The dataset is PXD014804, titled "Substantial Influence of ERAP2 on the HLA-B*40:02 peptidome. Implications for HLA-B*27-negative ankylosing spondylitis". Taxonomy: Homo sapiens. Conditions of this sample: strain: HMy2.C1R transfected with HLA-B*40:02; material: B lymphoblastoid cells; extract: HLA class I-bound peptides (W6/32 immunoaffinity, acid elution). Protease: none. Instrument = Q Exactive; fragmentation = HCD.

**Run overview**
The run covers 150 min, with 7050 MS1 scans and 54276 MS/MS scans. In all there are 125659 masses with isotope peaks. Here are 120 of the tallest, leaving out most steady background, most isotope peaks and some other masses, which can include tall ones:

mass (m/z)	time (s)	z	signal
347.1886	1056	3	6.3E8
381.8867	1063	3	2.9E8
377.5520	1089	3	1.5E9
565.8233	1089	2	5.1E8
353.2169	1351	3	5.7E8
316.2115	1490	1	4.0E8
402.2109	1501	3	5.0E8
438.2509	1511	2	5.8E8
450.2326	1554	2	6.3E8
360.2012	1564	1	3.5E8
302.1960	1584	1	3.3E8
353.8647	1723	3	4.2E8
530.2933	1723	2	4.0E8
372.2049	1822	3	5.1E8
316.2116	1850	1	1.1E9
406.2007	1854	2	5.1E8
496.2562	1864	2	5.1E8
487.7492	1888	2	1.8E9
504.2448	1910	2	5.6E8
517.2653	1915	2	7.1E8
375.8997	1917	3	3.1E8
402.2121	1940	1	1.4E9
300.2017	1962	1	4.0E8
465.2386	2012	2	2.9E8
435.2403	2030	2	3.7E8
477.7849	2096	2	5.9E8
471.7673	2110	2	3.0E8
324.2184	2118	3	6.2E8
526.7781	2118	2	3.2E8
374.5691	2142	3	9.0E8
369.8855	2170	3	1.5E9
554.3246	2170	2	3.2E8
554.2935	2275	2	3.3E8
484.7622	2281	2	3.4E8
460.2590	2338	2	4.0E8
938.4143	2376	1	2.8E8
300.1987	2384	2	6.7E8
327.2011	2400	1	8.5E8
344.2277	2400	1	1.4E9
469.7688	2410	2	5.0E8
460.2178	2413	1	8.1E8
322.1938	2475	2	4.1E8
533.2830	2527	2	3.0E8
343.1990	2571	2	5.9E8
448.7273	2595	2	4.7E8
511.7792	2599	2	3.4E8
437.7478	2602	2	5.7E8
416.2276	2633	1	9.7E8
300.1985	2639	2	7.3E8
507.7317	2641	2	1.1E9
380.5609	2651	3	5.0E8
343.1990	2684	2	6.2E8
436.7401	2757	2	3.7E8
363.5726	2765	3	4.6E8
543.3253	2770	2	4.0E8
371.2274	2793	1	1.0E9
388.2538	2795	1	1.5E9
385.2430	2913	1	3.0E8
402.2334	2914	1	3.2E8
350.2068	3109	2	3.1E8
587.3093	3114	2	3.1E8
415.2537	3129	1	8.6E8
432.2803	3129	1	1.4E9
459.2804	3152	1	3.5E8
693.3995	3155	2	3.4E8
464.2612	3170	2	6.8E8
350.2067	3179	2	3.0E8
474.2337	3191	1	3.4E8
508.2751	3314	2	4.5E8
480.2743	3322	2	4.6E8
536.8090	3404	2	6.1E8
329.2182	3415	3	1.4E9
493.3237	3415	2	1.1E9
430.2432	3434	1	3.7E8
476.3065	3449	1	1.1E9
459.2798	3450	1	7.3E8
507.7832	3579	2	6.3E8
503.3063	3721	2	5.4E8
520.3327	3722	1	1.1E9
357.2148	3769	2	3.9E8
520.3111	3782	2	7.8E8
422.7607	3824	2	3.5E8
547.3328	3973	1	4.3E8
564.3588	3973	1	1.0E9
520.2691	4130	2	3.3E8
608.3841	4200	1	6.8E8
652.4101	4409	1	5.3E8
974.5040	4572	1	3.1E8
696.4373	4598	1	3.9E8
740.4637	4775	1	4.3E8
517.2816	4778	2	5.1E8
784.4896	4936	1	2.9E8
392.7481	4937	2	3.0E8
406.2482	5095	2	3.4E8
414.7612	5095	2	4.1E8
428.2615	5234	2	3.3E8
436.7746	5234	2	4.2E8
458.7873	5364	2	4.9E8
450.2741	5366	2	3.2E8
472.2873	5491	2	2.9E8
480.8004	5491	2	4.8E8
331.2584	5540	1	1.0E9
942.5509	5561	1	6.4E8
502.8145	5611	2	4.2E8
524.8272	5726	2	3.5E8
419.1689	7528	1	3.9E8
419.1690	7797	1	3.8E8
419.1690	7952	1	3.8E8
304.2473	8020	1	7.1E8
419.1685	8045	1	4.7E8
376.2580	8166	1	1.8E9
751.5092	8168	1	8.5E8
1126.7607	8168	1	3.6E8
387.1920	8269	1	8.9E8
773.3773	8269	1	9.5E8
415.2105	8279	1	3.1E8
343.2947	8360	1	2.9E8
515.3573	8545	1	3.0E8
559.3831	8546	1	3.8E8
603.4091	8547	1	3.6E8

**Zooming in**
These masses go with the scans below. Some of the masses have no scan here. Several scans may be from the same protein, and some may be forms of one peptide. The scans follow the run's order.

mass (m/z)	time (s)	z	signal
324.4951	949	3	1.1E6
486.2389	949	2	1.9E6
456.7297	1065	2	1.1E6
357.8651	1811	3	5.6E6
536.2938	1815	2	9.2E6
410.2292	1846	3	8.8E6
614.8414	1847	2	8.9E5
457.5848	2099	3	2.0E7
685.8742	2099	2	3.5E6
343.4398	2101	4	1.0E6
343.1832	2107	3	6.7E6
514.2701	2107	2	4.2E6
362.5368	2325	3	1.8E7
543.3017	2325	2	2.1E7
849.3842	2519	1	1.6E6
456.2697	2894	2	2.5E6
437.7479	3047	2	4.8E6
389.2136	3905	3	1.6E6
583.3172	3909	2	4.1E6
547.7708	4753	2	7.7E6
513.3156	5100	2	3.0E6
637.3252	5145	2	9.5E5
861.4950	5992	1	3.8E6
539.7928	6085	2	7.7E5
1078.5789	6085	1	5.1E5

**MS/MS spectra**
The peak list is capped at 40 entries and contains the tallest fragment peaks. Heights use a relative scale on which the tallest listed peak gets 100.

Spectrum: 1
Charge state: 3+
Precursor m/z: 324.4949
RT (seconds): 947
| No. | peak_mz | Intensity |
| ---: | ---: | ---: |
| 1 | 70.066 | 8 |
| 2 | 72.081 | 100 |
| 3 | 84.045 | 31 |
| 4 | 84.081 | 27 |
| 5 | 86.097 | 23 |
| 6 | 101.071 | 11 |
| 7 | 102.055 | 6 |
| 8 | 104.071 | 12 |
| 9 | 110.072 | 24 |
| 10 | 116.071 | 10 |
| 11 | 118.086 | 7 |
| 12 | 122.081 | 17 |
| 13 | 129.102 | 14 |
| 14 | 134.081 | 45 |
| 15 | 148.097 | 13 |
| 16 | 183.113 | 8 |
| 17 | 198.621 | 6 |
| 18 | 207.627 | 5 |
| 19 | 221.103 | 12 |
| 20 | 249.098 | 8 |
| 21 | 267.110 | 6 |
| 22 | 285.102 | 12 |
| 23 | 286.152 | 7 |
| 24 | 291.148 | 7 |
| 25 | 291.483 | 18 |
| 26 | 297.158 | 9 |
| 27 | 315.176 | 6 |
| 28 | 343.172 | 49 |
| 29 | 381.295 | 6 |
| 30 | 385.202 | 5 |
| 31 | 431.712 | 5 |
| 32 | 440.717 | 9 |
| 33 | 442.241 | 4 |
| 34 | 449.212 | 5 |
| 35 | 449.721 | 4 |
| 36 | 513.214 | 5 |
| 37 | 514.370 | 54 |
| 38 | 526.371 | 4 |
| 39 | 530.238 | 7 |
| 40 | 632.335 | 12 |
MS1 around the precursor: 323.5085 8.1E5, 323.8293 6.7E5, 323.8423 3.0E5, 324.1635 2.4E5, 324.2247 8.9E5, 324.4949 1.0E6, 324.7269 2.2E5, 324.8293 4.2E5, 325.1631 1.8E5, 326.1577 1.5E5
Hits:
1. REGVM[+15.9949]HQV	0.95
Fragment ions: 72.081 (imm. V), 84.045 (imm. E-H2O), 101.071 (imm. Q), 102.055 (imm. E), 110.072 (imm. H), 118.086 (y1), 286.152 (b2), 315.176 (a3), 343.172 (b3), 442.241 (b4), 513.214 (y4-NH3), 530.238 (y4)

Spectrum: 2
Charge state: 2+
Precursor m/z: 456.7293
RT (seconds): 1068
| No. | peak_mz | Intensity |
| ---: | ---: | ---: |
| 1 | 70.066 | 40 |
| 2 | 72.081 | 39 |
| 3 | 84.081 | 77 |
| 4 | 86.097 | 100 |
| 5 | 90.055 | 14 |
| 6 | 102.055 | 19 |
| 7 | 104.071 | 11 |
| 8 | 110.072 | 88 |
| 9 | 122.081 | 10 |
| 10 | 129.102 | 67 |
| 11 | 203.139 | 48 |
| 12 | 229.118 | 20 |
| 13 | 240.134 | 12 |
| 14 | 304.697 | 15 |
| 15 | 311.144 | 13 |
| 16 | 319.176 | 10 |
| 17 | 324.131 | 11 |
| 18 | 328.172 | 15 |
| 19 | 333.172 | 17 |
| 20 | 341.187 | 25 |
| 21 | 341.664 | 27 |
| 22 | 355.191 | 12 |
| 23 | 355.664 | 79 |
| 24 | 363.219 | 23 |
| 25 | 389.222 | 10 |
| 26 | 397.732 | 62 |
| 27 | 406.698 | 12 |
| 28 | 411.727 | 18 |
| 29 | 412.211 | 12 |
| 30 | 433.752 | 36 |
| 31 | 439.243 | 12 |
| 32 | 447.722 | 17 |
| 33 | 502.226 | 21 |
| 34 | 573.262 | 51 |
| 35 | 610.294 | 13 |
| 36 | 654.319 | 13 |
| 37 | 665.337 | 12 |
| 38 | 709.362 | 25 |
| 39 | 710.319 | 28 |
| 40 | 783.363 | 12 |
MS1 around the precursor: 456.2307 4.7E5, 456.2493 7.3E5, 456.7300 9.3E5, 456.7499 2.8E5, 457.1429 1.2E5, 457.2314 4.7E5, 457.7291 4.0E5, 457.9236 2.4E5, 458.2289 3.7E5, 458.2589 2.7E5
Hits:
1. RETDAHLA	0.95
Fragment ions: 86.097 (imm. L/I), 90.055 (y1), 102.055 (imm. E), 110.072 (imm. H), 203.139 (y2), 324.131 (int DAH), 355.664 (b6²⁺), 412.211 (b7²⁺), 447.722 (prec-H2O²⁺), 502.226 (b4), 573.262 (b5), 710.319 (b6)

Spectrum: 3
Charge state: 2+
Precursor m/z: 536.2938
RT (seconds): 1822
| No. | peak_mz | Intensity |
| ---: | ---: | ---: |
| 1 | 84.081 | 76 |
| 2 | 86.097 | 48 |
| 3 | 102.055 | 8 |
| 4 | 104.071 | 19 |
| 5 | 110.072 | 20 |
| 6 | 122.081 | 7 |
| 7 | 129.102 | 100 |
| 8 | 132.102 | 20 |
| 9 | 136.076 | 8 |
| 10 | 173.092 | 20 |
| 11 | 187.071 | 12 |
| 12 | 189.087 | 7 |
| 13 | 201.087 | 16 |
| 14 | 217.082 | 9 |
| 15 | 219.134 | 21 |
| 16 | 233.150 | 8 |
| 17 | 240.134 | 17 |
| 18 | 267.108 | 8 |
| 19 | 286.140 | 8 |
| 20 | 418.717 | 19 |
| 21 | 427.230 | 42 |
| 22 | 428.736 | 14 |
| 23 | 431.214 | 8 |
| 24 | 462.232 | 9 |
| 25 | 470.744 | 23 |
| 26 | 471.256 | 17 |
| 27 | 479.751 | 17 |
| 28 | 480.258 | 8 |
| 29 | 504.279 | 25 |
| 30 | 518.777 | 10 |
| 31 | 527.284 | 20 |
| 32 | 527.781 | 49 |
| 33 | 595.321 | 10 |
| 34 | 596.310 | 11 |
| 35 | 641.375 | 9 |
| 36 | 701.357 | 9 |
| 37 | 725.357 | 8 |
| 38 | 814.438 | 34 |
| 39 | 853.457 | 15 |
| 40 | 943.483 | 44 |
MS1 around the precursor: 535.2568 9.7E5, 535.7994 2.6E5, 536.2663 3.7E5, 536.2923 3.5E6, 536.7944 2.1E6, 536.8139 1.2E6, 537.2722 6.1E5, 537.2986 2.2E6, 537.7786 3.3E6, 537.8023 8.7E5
Hits:
1. KEIRNPDSL	0.99
Fragment ions: 84.081 (imm. K-NH3), 86.097 (imm. L/I), 102.055 (imm. E), 132.102 (y1), 219.134 (y2), 240.134 (b2-H2O), 418.717 (b7-NH3²⁺), 427.230 (b7²⁺), 431.214 (y4), 462.232 (b8-NH3²⁺), 470.744 (b8²⁺), 527.284 (prec-H2O²⁺), 527.781 (prec-NH3²⁺), 641.375 (b5), 701.357 (y6), 814.438 (y7), 853.457 (b7), 943.483 (y8)

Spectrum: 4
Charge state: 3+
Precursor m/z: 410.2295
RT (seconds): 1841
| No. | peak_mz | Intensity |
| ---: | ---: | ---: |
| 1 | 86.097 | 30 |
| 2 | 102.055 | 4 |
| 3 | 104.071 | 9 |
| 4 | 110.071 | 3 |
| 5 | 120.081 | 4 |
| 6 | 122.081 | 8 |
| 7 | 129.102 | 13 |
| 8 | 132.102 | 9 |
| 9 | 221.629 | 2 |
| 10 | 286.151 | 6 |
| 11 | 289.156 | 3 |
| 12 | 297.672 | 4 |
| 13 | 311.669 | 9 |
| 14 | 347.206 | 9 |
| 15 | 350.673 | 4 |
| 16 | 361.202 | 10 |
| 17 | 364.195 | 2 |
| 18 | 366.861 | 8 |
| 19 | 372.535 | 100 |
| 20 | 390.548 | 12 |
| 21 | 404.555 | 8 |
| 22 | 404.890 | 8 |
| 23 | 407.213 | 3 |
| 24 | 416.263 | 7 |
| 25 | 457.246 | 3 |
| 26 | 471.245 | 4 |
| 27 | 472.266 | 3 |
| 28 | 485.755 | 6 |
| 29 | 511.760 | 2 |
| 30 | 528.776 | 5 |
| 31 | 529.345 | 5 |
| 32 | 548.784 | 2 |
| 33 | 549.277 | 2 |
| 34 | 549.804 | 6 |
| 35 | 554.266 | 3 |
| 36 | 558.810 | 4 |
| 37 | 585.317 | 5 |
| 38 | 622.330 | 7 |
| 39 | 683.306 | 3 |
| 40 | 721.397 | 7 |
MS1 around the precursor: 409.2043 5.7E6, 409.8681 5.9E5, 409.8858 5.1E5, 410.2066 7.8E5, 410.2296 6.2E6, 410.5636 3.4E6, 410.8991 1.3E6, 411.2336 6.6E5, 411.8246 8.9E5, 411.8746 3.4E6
Hits:
1. REREELQRL	0.99
Fragment ions: 86.097 (imm. L/I), 102.055 (imm. E), 132.102 (y1), 221.629 (b3²⁺), 286.151 (b2), 350.673 (b5²⁺), 404.555 (prec-NH3³⁺), 404.890 (prec-NH3³⁺+i), 407.213 (b6²⁺), 416.263 (y3), 471.245 (b7²⁺), 472.266 (y7²⁺), 529.345 (y4), 554.266 (b4-NH3), 683.306 (b5-NH3)

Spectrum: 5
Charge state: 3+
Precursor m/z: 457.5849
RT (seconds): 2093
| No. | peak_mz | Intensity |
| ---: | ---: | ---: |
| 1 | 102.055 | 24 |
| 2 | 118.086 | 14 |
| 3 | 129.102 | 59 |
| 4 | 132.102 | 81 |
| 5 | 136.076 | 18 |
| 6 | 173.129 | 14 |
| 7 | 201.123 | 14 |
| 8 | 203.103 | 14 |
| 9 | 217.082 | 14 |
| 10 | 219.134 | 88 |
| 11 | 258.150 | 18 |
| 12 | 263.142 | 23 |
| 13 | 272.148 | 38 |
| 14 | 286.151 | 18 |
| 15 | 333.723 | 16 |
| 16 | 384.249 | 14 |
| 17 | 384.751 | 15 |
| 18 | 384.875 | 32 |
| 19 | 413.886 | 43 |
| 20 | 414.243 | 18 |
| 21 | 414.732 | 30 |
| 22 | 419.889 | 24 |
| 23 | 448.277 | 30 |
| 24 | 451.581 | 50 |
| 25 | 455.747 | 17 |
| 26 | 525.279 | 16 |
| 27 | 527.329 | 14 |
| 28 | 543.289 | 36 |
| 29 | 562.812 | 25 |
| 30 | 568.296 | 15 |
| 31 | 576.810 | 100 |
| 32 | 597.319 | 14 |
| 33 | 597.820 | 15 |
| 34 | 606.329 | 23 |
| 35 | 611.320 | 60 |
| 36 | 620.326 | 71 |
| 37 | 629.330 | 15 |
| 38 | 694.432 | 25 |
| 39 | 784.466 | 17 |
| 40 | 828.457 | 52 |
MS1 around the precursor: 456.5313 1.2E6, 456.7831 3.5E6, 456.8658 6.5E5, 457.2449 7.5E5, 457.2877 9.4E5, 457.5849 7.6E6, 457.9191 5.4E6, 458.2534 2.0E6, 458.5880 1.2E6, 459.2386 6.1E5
Hits:
1. REKEPNRLESL	0.99
Fragment ions: 102.055 (imm. E), 132.102 (y1), 201.123 (y2-H2O), 217.082 (int ES), 219.134 (y2), 263.142 (b4-H2O²⁺), 272.148 (b4²⁺), 286.151 (b2), 414.243 (b3), 414.732 (y7²⁺), 451.581 (prec-H2O³⁺), 455.747 (b7²⁺), 525.279 (b4-H2O), 543.289 (b4), 568.296 (b9-NH3²⁺), 576.810 (b9²⁺), 611.320 (b10-H2O²⁺), 620.326 (b10²⁺), 828.457 (y7)

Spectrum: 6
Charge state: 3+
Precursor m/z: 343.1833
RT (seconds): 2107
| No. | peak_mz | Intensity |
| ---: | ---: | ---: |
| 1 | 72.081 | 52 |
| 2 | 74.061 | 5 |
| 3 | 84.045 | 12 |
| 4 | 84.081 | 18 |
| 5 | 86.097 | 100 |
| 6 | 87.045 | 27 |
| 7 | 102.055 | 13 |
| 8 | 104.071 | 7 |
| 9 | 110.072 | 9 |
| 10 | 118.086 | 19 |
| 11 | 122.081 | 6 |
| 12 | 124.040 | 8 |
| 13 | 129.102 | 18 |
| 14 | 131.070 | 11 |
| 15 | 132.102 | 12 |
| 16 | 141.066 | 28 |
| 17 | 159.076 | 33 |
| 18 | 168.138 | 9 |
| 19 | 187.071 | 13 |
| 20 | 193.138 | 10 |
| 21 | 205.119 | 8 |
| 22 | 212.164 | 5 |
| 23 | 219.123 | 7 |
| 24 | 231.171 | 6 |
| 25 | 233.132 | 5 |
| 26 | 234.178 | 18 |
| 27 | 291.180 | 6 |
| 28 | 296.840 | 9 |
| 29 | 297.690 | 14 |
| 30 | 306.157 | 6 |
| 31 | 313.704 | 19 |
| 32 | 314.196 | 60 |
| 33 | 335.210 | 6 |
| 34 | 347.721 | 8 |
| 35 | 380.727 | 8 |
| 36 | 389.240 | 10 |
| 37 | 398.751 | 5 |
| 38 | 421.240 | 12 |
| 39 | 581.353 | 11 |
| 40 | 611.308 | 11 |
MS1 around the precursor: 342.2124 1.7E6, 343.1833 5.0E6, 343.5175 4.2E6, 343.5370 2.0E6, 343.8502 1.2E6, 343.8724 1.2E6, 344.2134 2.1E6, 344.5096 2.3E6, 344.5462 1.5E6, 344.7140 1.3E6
Hits:
1. GEM[+15.9949]LGRHIV	0.99
Fragment ions: 72.081 (imm. V), 84.045 (imm. E-H2O), 86.097 (imm. L/I), 102.055 (imm. E), 110.072 (imm. H), 118.086 (y1), 159.076 (a2), 187.071 (b2), 231.171 (y2), 291.180 (y5²⁺), 347.721 (y6²⁺), 389.240 (y7-CH4SO²⁺), 421.240 (y7²⁺), 581.353 (y5)

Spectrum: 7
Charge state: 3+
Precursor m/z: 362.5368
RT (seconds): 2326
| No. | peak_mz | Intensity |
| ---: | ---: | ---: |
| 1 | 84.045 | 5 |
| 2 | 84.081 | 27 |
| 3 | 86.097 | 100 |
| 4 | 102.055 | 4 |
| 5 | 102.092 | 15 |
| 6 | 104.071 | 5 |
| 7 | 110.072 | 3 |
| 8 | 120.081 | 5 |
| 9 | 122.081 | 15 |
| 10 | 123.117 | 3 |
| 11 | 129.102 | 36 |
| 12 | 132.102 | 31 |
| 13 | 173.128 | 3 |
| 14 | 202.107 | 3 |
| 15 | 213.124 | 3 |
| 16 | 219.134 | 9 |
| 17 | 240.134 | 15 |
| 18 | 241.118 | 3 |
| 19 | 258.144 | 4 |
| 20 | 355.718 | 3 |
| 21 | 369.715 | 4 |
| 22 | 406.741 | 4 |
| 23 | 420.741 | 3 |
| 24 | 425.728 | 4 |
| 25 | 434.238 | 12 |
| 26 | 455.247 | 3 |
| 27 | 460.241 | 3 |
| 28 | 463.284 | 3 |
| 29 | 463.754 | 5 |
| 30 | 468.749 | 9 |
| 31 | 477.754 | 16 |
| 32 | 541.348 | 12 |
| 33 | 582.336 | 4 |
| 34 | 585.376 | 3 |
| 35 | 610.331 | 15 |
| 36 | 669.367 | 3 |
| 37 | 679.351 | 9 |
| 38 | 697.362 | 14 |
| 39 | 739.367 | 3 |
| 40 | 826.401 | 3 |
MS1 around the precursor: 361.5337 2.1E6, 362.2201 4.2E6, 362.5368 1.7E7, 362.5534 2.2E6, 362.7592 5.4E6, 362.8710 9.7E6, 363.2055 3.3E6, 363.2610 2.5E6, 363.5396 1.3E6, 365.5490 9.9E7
Compared with scan 5, this peptide measures about 285.14 Da lighter. Shared peaks include scan 5's y1 and y2. Shifted by that mass, divided by the ion's charge: scan 5's b4 to 258.144 (b2 here), b9²⁺ to 434.238 (b7²⁺ here), b10²⁺ to 477.754 (b8²⁺ here).
Hits:
1. KEPNRLESL	0.98
Fragment ions: 84.045 (imm. E-H2O), 84.081 (imm. K-NH3), 86.097 (imm. L/I), 102.055 (imm. E), 132.102 (y1), 219.134 (y2), 240.134 (b2-H2O), 241.118 (b2-NH3), 258.144 (b2), 369.715 (b6²⁺), 425.728 (b7-NH3²⁺), 434.238 (b7²⁺), 468.749 (b8-H2O²⁺), 477.754 (b8²⁺), 610.331 (int PNRLE), 697.362 (int PNRLES)

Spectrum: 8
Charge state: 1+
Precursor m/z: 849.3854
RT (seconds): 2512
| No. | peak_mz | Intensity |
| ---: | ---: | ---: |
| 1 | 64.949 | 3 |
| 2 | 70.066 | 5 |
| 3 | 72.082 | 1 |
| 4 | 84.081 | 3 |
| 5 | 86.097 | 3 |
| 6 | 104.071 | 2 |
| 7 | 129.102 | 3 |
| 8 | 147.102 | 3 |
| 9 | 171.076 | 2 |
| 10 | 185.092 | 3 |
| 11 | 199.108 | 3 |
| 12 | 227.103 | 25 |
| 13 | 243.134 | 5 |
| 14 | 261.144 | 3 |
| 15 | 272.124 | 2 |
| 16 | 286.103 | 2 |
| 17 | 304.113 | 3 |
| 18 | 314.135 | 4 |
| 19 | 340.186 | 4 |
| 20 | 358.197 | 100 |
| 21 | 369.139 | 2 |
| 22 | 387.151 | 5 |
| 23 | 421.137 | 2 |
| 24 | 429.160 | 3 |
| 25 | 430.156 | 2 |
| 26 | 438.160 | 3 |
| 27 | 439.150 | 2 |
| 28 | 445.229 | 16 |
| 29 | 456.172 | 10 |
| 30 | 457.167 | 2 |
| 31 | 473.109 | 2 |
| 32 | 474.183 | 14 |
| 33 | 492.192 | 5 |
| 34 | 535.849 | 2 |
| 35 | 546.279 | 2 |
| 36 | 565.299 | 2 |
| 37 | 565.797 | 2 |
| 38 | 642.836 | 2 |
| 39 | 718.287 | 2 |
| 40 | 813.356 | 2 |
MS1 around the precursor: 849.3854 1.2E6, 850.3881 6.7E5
Hits:
1. SDTTSPEL	0.99
Fragment ions: 70.066 (imm. P), 86.097 (imm. L/I), 185.092 (int SP), 199.108 (int PE-CO), 227.103 (int PE), 243.134 (y2-H2O), 261.144 (y2), 304.113 (b3), 314.135 (int SPE), 340.186 (y3-H2O), 358.197 (y3), 387.151 (b4-H2O), 445.229 (y4), 474.183 (b5-H2O), 492.192 (b5), 546.279 (y5), 718.287 (b7)

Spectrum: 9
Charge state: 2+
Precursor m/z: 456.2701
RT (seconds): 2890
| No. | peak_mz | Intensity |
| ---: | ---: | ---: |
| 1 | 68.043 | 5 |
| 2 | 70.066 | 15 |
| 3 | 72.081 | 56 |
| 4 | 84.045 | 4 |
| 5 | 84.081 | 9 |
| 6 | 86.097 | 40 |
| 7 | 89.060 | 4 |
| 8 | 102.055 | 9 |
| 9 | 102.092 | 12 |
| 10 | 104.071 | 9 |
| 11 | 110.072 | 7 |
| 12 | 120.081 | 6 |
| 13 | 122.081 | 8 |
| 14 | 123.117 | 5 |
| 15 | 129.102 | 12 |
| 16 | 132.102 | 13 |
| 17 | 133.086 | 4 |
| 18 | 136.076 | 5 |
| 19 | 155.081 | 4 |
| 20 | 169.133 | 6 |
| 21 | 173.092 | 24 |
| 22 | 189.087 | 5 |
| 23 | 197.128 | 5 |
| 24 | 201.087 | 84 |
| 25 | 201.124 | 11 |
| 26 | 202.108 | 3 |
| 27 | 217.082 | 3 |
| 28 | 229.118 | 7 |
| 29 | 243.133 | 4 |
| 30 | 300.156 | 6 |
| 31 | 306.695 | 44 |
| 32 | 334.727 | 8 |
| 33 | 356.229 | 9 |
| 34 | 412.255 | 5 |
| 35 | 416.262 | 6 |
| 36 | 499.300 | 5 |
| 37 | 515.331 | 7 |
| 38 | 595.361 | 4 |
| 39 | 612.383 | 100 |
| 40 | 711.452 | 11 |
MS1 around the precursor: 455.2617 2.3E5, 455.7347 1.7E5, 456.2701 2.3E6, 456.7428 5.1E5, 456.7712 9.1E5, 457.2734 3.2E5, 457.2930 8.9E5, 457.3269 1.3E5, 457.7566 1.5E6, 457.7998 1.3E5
Hits:
1. AEVPVQRL	0.75
2. AEVPNRLL	0.15
Fragment ions, taking the likeliest candidate: 70.066 (imm. P), 72.081 (imm. V), 84.045 (imm. E-H2O), 86.097 (imm. L/I), 102.055 (imm. E), 132.102 (y1), 169.133 (int VP-CO), 173.092 (a2), 197.128 (int VP), 201.087 (b2), 201.124 (int EV-CO), 229.118 (int EV), 300.156 (b3), 306.695 (y5²⁺), 356.229 (y6²⁺), 416.262 (y3), 515.331 (y4), 595.361 (y5-NH3), 612.383 (y5), 711.452 (y6)

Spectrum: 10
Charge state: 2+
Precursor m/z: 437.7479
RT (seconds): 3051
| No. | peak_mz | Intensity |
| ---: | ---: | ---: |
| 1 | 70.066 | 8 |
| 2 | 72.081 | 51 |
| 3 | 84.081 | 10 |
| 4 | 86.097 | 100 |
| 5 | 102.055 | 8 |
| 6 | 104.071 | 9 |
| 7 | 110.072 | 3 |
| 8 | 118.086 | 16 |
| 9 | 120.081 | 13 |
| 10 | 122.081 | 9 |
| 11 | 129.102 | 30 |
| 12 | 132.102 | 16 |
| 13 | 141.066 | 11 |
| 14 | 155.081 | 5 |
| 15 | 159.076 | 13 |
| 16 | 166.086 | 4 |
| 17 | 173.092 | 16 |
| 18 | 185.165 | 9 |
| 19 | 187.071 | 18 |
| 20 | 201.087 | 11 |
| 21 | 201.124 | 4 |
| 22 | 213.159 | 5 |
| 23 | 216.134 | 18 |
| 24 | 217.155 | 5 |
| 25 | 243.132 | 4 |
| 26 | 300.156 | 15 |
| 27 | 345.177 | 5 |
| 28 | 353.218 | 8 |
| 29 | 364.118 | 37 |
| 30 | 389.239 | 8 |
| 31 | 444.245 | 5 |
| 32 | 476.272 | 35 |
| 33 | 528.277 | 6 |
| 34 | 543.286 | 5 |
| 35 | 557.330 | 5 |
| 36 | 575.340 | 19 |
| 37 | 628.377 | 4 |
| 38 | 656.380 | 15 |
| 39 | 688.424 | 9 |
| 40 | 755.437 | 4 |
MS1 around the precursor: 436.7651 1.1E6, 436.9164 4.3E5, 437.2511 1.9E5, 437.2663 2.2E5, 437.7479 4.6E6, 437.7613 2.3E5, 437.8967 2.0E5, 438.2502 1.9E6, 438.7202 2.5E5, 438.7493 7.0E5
Hits:
1. ADLVSKEL	0.99
Fragment ions: 72.081 (imm. V), 84.081 (imm. K-NH3), 86.097 (imm. L/I), 102.055 (imm. E), 132.102 (y1), 159.076 (a2), 185.165 (int LV-CO), 187.071 (b2), 213.159 (int LV), 216.134 (int SK), 243.132 (y2-H2O), 300.156 (b3), 345.177 (int SKE), 389.239 (y3), 444.245 (int VSKE), 476.272 (y4), 557.330 (y5-H2O), 575.340 (y5), 688.424 (y6)

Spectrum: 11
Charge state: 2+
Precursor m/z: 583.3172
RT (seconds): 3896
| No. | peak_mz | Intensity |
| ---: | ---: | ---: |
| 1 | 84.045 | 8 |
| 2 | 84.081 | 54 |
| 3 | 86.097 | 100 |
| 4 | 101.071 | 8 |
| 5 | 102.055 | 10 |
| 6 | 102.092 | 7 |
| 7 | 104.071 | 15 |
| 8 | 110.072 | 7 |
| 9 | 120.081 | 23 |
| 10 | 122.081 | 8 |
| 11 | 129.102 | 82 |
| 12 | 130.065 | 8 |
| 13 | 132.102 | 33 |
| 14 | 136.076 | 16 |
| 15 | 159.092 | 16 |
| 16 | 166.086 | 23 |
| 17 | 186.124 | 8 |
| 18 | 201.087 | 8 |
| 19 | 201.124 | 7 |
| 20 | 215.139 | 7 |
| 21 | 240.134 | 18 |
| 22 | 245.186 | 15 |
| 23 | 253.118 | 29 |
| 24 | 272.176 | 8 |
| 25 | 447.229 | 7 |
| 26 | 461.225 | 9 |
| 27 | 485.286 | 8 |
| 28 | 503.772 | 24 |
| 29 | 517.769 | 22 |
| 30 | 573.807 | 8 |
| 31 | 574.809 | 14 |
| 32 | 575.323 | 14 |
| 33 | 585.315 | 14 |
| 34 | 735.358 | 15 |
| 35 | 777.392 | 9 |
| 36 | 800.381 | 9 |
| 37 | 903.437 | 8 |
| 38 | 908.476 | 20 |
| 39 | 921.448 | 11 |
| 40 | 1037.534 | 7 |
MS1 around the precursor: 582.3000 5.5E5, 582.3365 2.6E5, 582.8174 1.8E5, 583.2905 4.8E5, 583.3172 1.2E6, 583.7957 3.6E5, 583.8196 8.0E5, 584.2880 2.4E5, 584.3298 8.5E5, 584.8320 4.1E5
Hits:
1. KEYEGKWLL	0.99
Fragment ions: 84.045 (imm. E-H2O), 84.081 (imm. K-NH3), 86.097 (imm. L/I), 102.055 (imm. E), 132.102 (y1), 136.076 (imm. Y), 159.092 (imm. W), 186.124 (int GK), 240.134 (b2-H2O), 245.186 (y2), 461.225 (b7²⁺), 485.286 (int GKWL), 517.769 (b8²⁺), 574.809 (prec-NH3²⁺), 735.358 (b6), 903.437 (b7-H2O), 908.476 (y7), 921.448 (b7), 1037.534 (y8)

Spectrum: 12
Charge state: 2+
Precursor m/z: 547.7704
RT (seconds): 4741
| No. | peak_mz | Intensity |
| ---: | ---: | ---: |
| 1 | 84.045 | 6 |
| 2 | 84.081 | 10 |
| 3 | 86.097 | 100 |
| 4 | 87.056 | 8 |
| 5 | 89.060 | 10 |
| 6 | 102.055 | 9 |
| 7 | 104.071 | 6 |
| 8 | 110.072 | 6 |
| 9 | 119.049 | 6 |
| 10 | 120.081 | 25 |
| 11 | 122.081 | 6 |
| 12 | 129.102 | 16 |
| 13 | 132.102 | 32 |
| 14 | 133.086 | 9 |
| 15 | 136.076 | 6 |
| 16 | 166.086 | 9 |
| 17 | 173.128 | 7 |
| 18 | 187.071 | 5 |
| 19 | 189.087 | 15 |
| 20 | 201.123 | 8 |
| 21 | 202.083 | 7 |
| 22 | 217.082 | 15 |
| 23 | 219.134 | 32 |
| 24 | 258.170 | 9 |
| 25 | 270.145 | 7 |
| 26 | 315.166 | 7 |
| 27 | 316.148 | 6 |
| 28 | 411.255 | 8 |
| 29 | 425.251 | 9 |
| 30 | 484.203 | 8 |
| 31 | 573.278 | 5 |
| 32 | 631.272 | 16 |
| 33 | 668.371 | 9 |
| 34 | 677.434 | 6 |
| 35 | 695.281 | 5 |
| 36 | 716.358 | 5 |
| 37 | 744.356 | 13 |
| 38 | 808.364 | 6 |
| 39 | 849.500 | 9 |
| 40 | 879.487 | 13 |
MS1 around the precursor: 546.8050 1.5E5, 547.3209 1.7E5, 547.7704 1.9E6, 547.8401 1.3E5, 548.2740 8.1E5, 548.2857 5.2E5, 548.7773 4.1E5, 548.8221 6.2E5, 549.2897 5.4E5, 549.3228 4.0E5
Hits:
1. EEKDFLNSL	0.90
Fragment ions: 84.045 (imm. E-H2O), 84.081 (imm. K-NH3), 86.097 (imm. L/I), 87.056 (imm. N), 102.055 (a1), 120.081 (imm. F), 132.102 (y1), 201.123 (y2-H2O), 202.083 (int NS), 219.134 (y2), 315.166 (y3-H2O), 316.148 (y3-NH3), 484.203 (b4-H2O), 631.272 (b5-H2O), 744.356 (b6-H2O)

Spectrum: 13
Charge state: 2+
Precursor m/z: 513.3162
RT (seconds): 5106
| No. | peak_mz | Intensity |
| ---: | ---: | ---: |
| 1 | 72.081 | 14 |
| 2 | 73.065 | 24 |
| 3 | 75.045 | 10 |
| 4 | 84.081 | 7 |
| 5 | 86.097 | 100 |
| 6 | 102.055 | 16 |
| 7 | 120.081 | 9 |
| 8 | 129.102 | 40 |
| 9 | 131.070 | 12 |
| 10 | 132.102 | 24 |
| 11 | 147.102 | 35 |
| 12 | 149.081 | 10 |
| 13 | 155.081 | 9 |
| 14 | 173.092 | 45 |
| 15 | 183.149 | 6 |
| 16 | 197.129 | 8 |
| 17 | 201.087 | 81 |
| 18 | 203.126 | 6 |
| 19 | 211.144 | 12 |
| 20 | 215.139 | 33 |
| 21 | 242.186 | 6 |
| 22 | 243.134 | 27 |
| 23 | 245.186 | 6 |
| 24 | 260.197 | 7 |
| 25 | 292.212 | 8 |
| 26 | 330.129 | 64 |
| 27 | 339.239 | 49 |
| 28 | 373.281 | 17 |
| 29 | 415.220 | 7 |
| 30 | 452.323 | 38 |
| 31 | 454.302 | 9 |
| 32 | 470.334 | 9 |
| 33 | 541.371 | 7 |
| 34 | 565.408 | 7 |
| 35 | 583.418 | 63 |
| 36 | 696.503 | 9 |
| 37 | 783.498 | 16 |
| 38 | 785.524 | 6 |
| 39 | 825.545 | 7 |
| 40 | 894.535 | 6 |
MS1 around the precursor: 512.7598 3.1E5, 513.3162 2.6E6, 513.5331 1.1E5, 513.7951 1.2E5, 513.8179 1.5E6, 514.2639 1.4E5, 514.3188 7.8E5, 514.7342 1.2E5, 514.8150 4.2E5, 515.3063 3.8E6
Hits:
1. AEEIPLKIL	0.99
Fragment ions: 84.081 (imm. K-NH3), 86.097 (imm. L/I), 102.055 (imm. E), 132.102 (y1), 173.092 (a2), 183.149 (int IP-CO), 201.087 (b2), 211.144 (int IP), 215.139 (int EI-CO), 242.186 (int LK), 243.134 (int EI), 245.186 (y2), 292.212 (y5²⁺), 330.129 (b3), 339.239 (int PLK), 373.281 (y3), 452.323 (int IPLK), 583.418 (y5), 696.503 (y6), 825.545 (y7), 894.535 (b8)

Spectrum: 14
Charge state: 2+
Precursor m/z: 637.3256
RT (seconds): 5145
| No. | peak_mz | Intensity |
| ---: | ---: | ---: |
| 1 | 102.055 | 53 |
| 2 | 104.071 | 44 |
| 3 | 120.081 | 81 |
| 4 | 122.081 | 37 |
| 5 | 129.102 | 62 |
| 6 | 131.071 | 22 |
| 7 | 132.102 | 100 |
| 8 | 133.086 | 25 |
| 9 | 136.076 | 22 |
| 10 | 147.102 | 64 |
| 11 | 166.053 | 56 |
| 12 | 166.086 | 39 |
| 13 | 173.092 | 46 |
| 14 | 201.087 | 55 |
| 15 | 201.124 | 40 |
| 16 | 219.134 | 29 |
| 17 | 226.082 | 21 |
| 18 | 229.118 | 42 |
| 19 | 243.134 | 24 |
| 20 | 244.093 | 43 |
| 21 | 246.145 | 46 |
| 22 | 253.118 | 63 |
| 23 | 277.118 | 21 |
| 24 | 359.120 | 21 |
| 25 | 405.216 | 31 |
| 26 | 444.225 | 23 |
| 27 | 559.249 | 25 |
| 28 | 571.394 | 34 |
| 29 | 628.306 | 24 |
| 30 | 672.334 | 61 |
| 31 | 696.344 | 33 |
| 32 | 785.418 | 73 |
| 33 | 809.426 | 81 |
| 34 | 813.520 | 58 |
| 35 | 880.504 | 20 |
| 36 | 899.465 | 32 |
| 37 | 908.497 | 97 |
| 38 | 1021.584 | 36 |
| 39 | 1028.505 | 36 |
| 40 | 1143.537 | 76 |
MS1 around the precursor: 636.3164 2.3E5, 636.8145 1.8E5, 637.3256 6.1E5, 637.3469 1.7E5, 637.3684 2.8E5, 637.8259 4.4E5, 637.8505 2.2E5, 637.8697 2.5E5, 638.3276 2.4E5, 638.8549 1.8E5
Hits:
1. KEWDLLNENI	0.99
Fragment ions: 102.055 (imm. E), 132.102 (y1), 229.118 (y2-NH3), 246.145 (y2), 444.225 (b3), 559.249 (b4), 672.334 (b5), 785.418 (b6), 899.465 (b7), 1028.505 (b8)

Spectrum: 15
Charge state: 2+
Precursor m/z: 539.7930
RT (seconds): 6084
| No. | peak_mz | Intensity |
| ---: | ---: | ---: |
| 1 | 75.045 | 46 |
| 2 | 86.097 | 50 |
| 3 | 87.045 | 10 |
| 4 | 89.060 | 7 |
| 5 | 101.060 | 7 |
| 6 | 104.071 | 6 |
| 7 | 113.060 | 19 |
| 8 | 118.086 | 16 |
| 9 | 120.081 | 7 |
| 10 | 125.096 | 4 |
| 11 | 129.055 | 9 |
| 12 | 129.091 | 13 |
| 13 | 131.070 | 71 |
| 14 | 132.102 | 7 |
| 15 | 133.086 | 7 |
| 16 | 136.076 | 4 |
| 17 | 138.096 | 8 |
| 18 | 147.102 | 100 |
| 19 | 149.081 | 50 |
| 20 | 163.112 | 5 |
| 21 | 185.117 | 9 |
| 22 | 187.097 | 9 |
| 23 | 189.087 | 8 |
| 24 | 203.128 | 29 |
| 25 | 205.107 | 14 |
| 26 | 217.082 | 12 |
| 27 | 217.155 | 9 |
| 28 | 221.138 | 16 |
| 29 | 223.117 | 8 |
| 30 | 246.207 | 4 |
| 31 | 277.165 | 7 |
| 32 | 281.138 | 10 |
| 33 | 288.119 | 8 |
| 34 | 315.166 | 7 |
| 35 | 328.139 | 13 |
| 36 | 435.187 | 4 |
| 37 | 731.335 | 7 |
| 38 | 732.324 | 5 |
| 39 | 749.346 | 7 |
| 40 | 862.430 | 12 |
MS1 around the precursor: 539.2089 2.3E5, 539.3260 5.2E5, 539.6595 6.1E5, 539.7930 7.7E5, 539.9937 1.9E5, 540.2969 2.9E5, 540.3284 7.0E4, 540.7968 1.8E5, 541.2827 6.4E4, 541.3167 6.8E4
Hits:
1. SEAFLSNLVV	0.99
Fragment ions: 86.097 (imm. L/I), 118.086 (y1), 120.081 (imm. F), 189.087 (a2), 217.082 (b2), 217.155 (y2), 288.119 (b3), 315.166 (int LSN), 435.187 (b4), 731.335 (b7-H2O), 732.324 (b7-NH3), 749.346 (b7), 862.430 (b8)

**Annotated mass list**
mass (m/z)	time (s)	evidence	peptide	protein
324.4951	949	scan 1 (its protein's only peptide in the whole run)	REGVM[+15.9949]HQV	TRIP12 (rests on one peptide)
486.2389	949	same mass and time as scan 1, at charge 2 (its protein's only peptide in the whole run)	REGVM[+15.9949]HQV	TRIP12 (rests on one peptide)
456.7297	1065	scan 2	RETDAHLA	ERCC2
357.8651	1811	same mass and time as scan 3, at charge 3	KEIRNPDSL	KRI1
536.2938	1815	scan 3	KEIRNPDSL	KRI1
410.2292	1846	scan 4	REREELQRL	KRI1
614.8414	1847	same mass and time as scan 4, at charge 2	REREELQRL	KRI1
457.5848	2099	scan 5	REKEPNRLESL	NDC80
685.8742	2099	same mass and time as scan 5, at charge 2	REKEPNRLESL	NDC80
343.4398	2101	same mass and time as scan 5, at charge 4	REKEPNRLESL	NDC80
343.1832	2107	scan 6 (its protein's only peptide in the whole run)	GEM[+15.9949]LGRHIV	NAGK (rests on one peptide)
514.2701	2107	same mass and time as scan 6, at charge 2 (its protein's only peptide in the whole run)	GEM[+15.9949]LGRHIV	NAGK (rests on one peptide)
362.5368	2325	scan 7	KEPNRLESL	NDC80
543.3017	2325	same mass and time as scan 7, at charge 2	KEPNRLESL	NDC80
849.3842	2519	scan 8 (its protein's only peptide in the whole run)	SDTTSPEL	SIN3A (rests on one peptide)
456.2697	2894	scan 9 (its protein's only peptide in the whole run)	AEVPVQRL (uncertain)	C2CD3, if the peptide is right (rests on one peptide)
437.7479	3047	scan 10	ADLVSKEL	ERCC2
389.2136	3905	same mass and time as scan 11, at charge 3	KEYEGKWLL	USP1
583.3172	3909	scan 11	KEYEGKWLL	USP1
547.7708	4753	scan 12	EEKDFLNSL	USP1
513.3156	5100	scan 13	AEEIPLKIL	IGF2BP2
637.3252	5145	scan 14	KEWDLLNENI	PSMD12
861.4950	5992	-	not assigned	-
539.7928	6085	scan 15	SEAFLSNLVV	PSMD12
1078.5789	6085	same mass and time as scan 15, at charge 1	SEAFLSNLVV	PSMD12

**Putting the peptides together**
- Scans 2 and 10: 2 peptides of General transcription and DNA repair factor IIH helicase subunit XPD (ERCC2, P18074). These scans cover residues 218-225 and 299-306 of its 760 residues.
- Scans 3 and 4: 2 peptides of Protein KRI1 homolog (KRI1, Q8N9T8). These scans cover residues 24-32 and 210-218 of its 703 residues.
- Scans 5 and 7: 2 peptides of Kinetochore protein NDC80 homolog (NDC80, O14777). These scans cover residues 286-296 of its 642 residues.
- Scans 11 and 12: 2 peptides of Ubiquitin carboxyl-terminal hydrolase 1 (USP1, O94782). These scans cover residues 741-749 and 759-767 of its 785 residues.
- Scans 14 and 15: 2 peptides of 26S proteasome non-ATPase regulatory subunit 12 (PSMD12, O00232). These scans cover residues 78-87 and 389-398 of its 456 residues.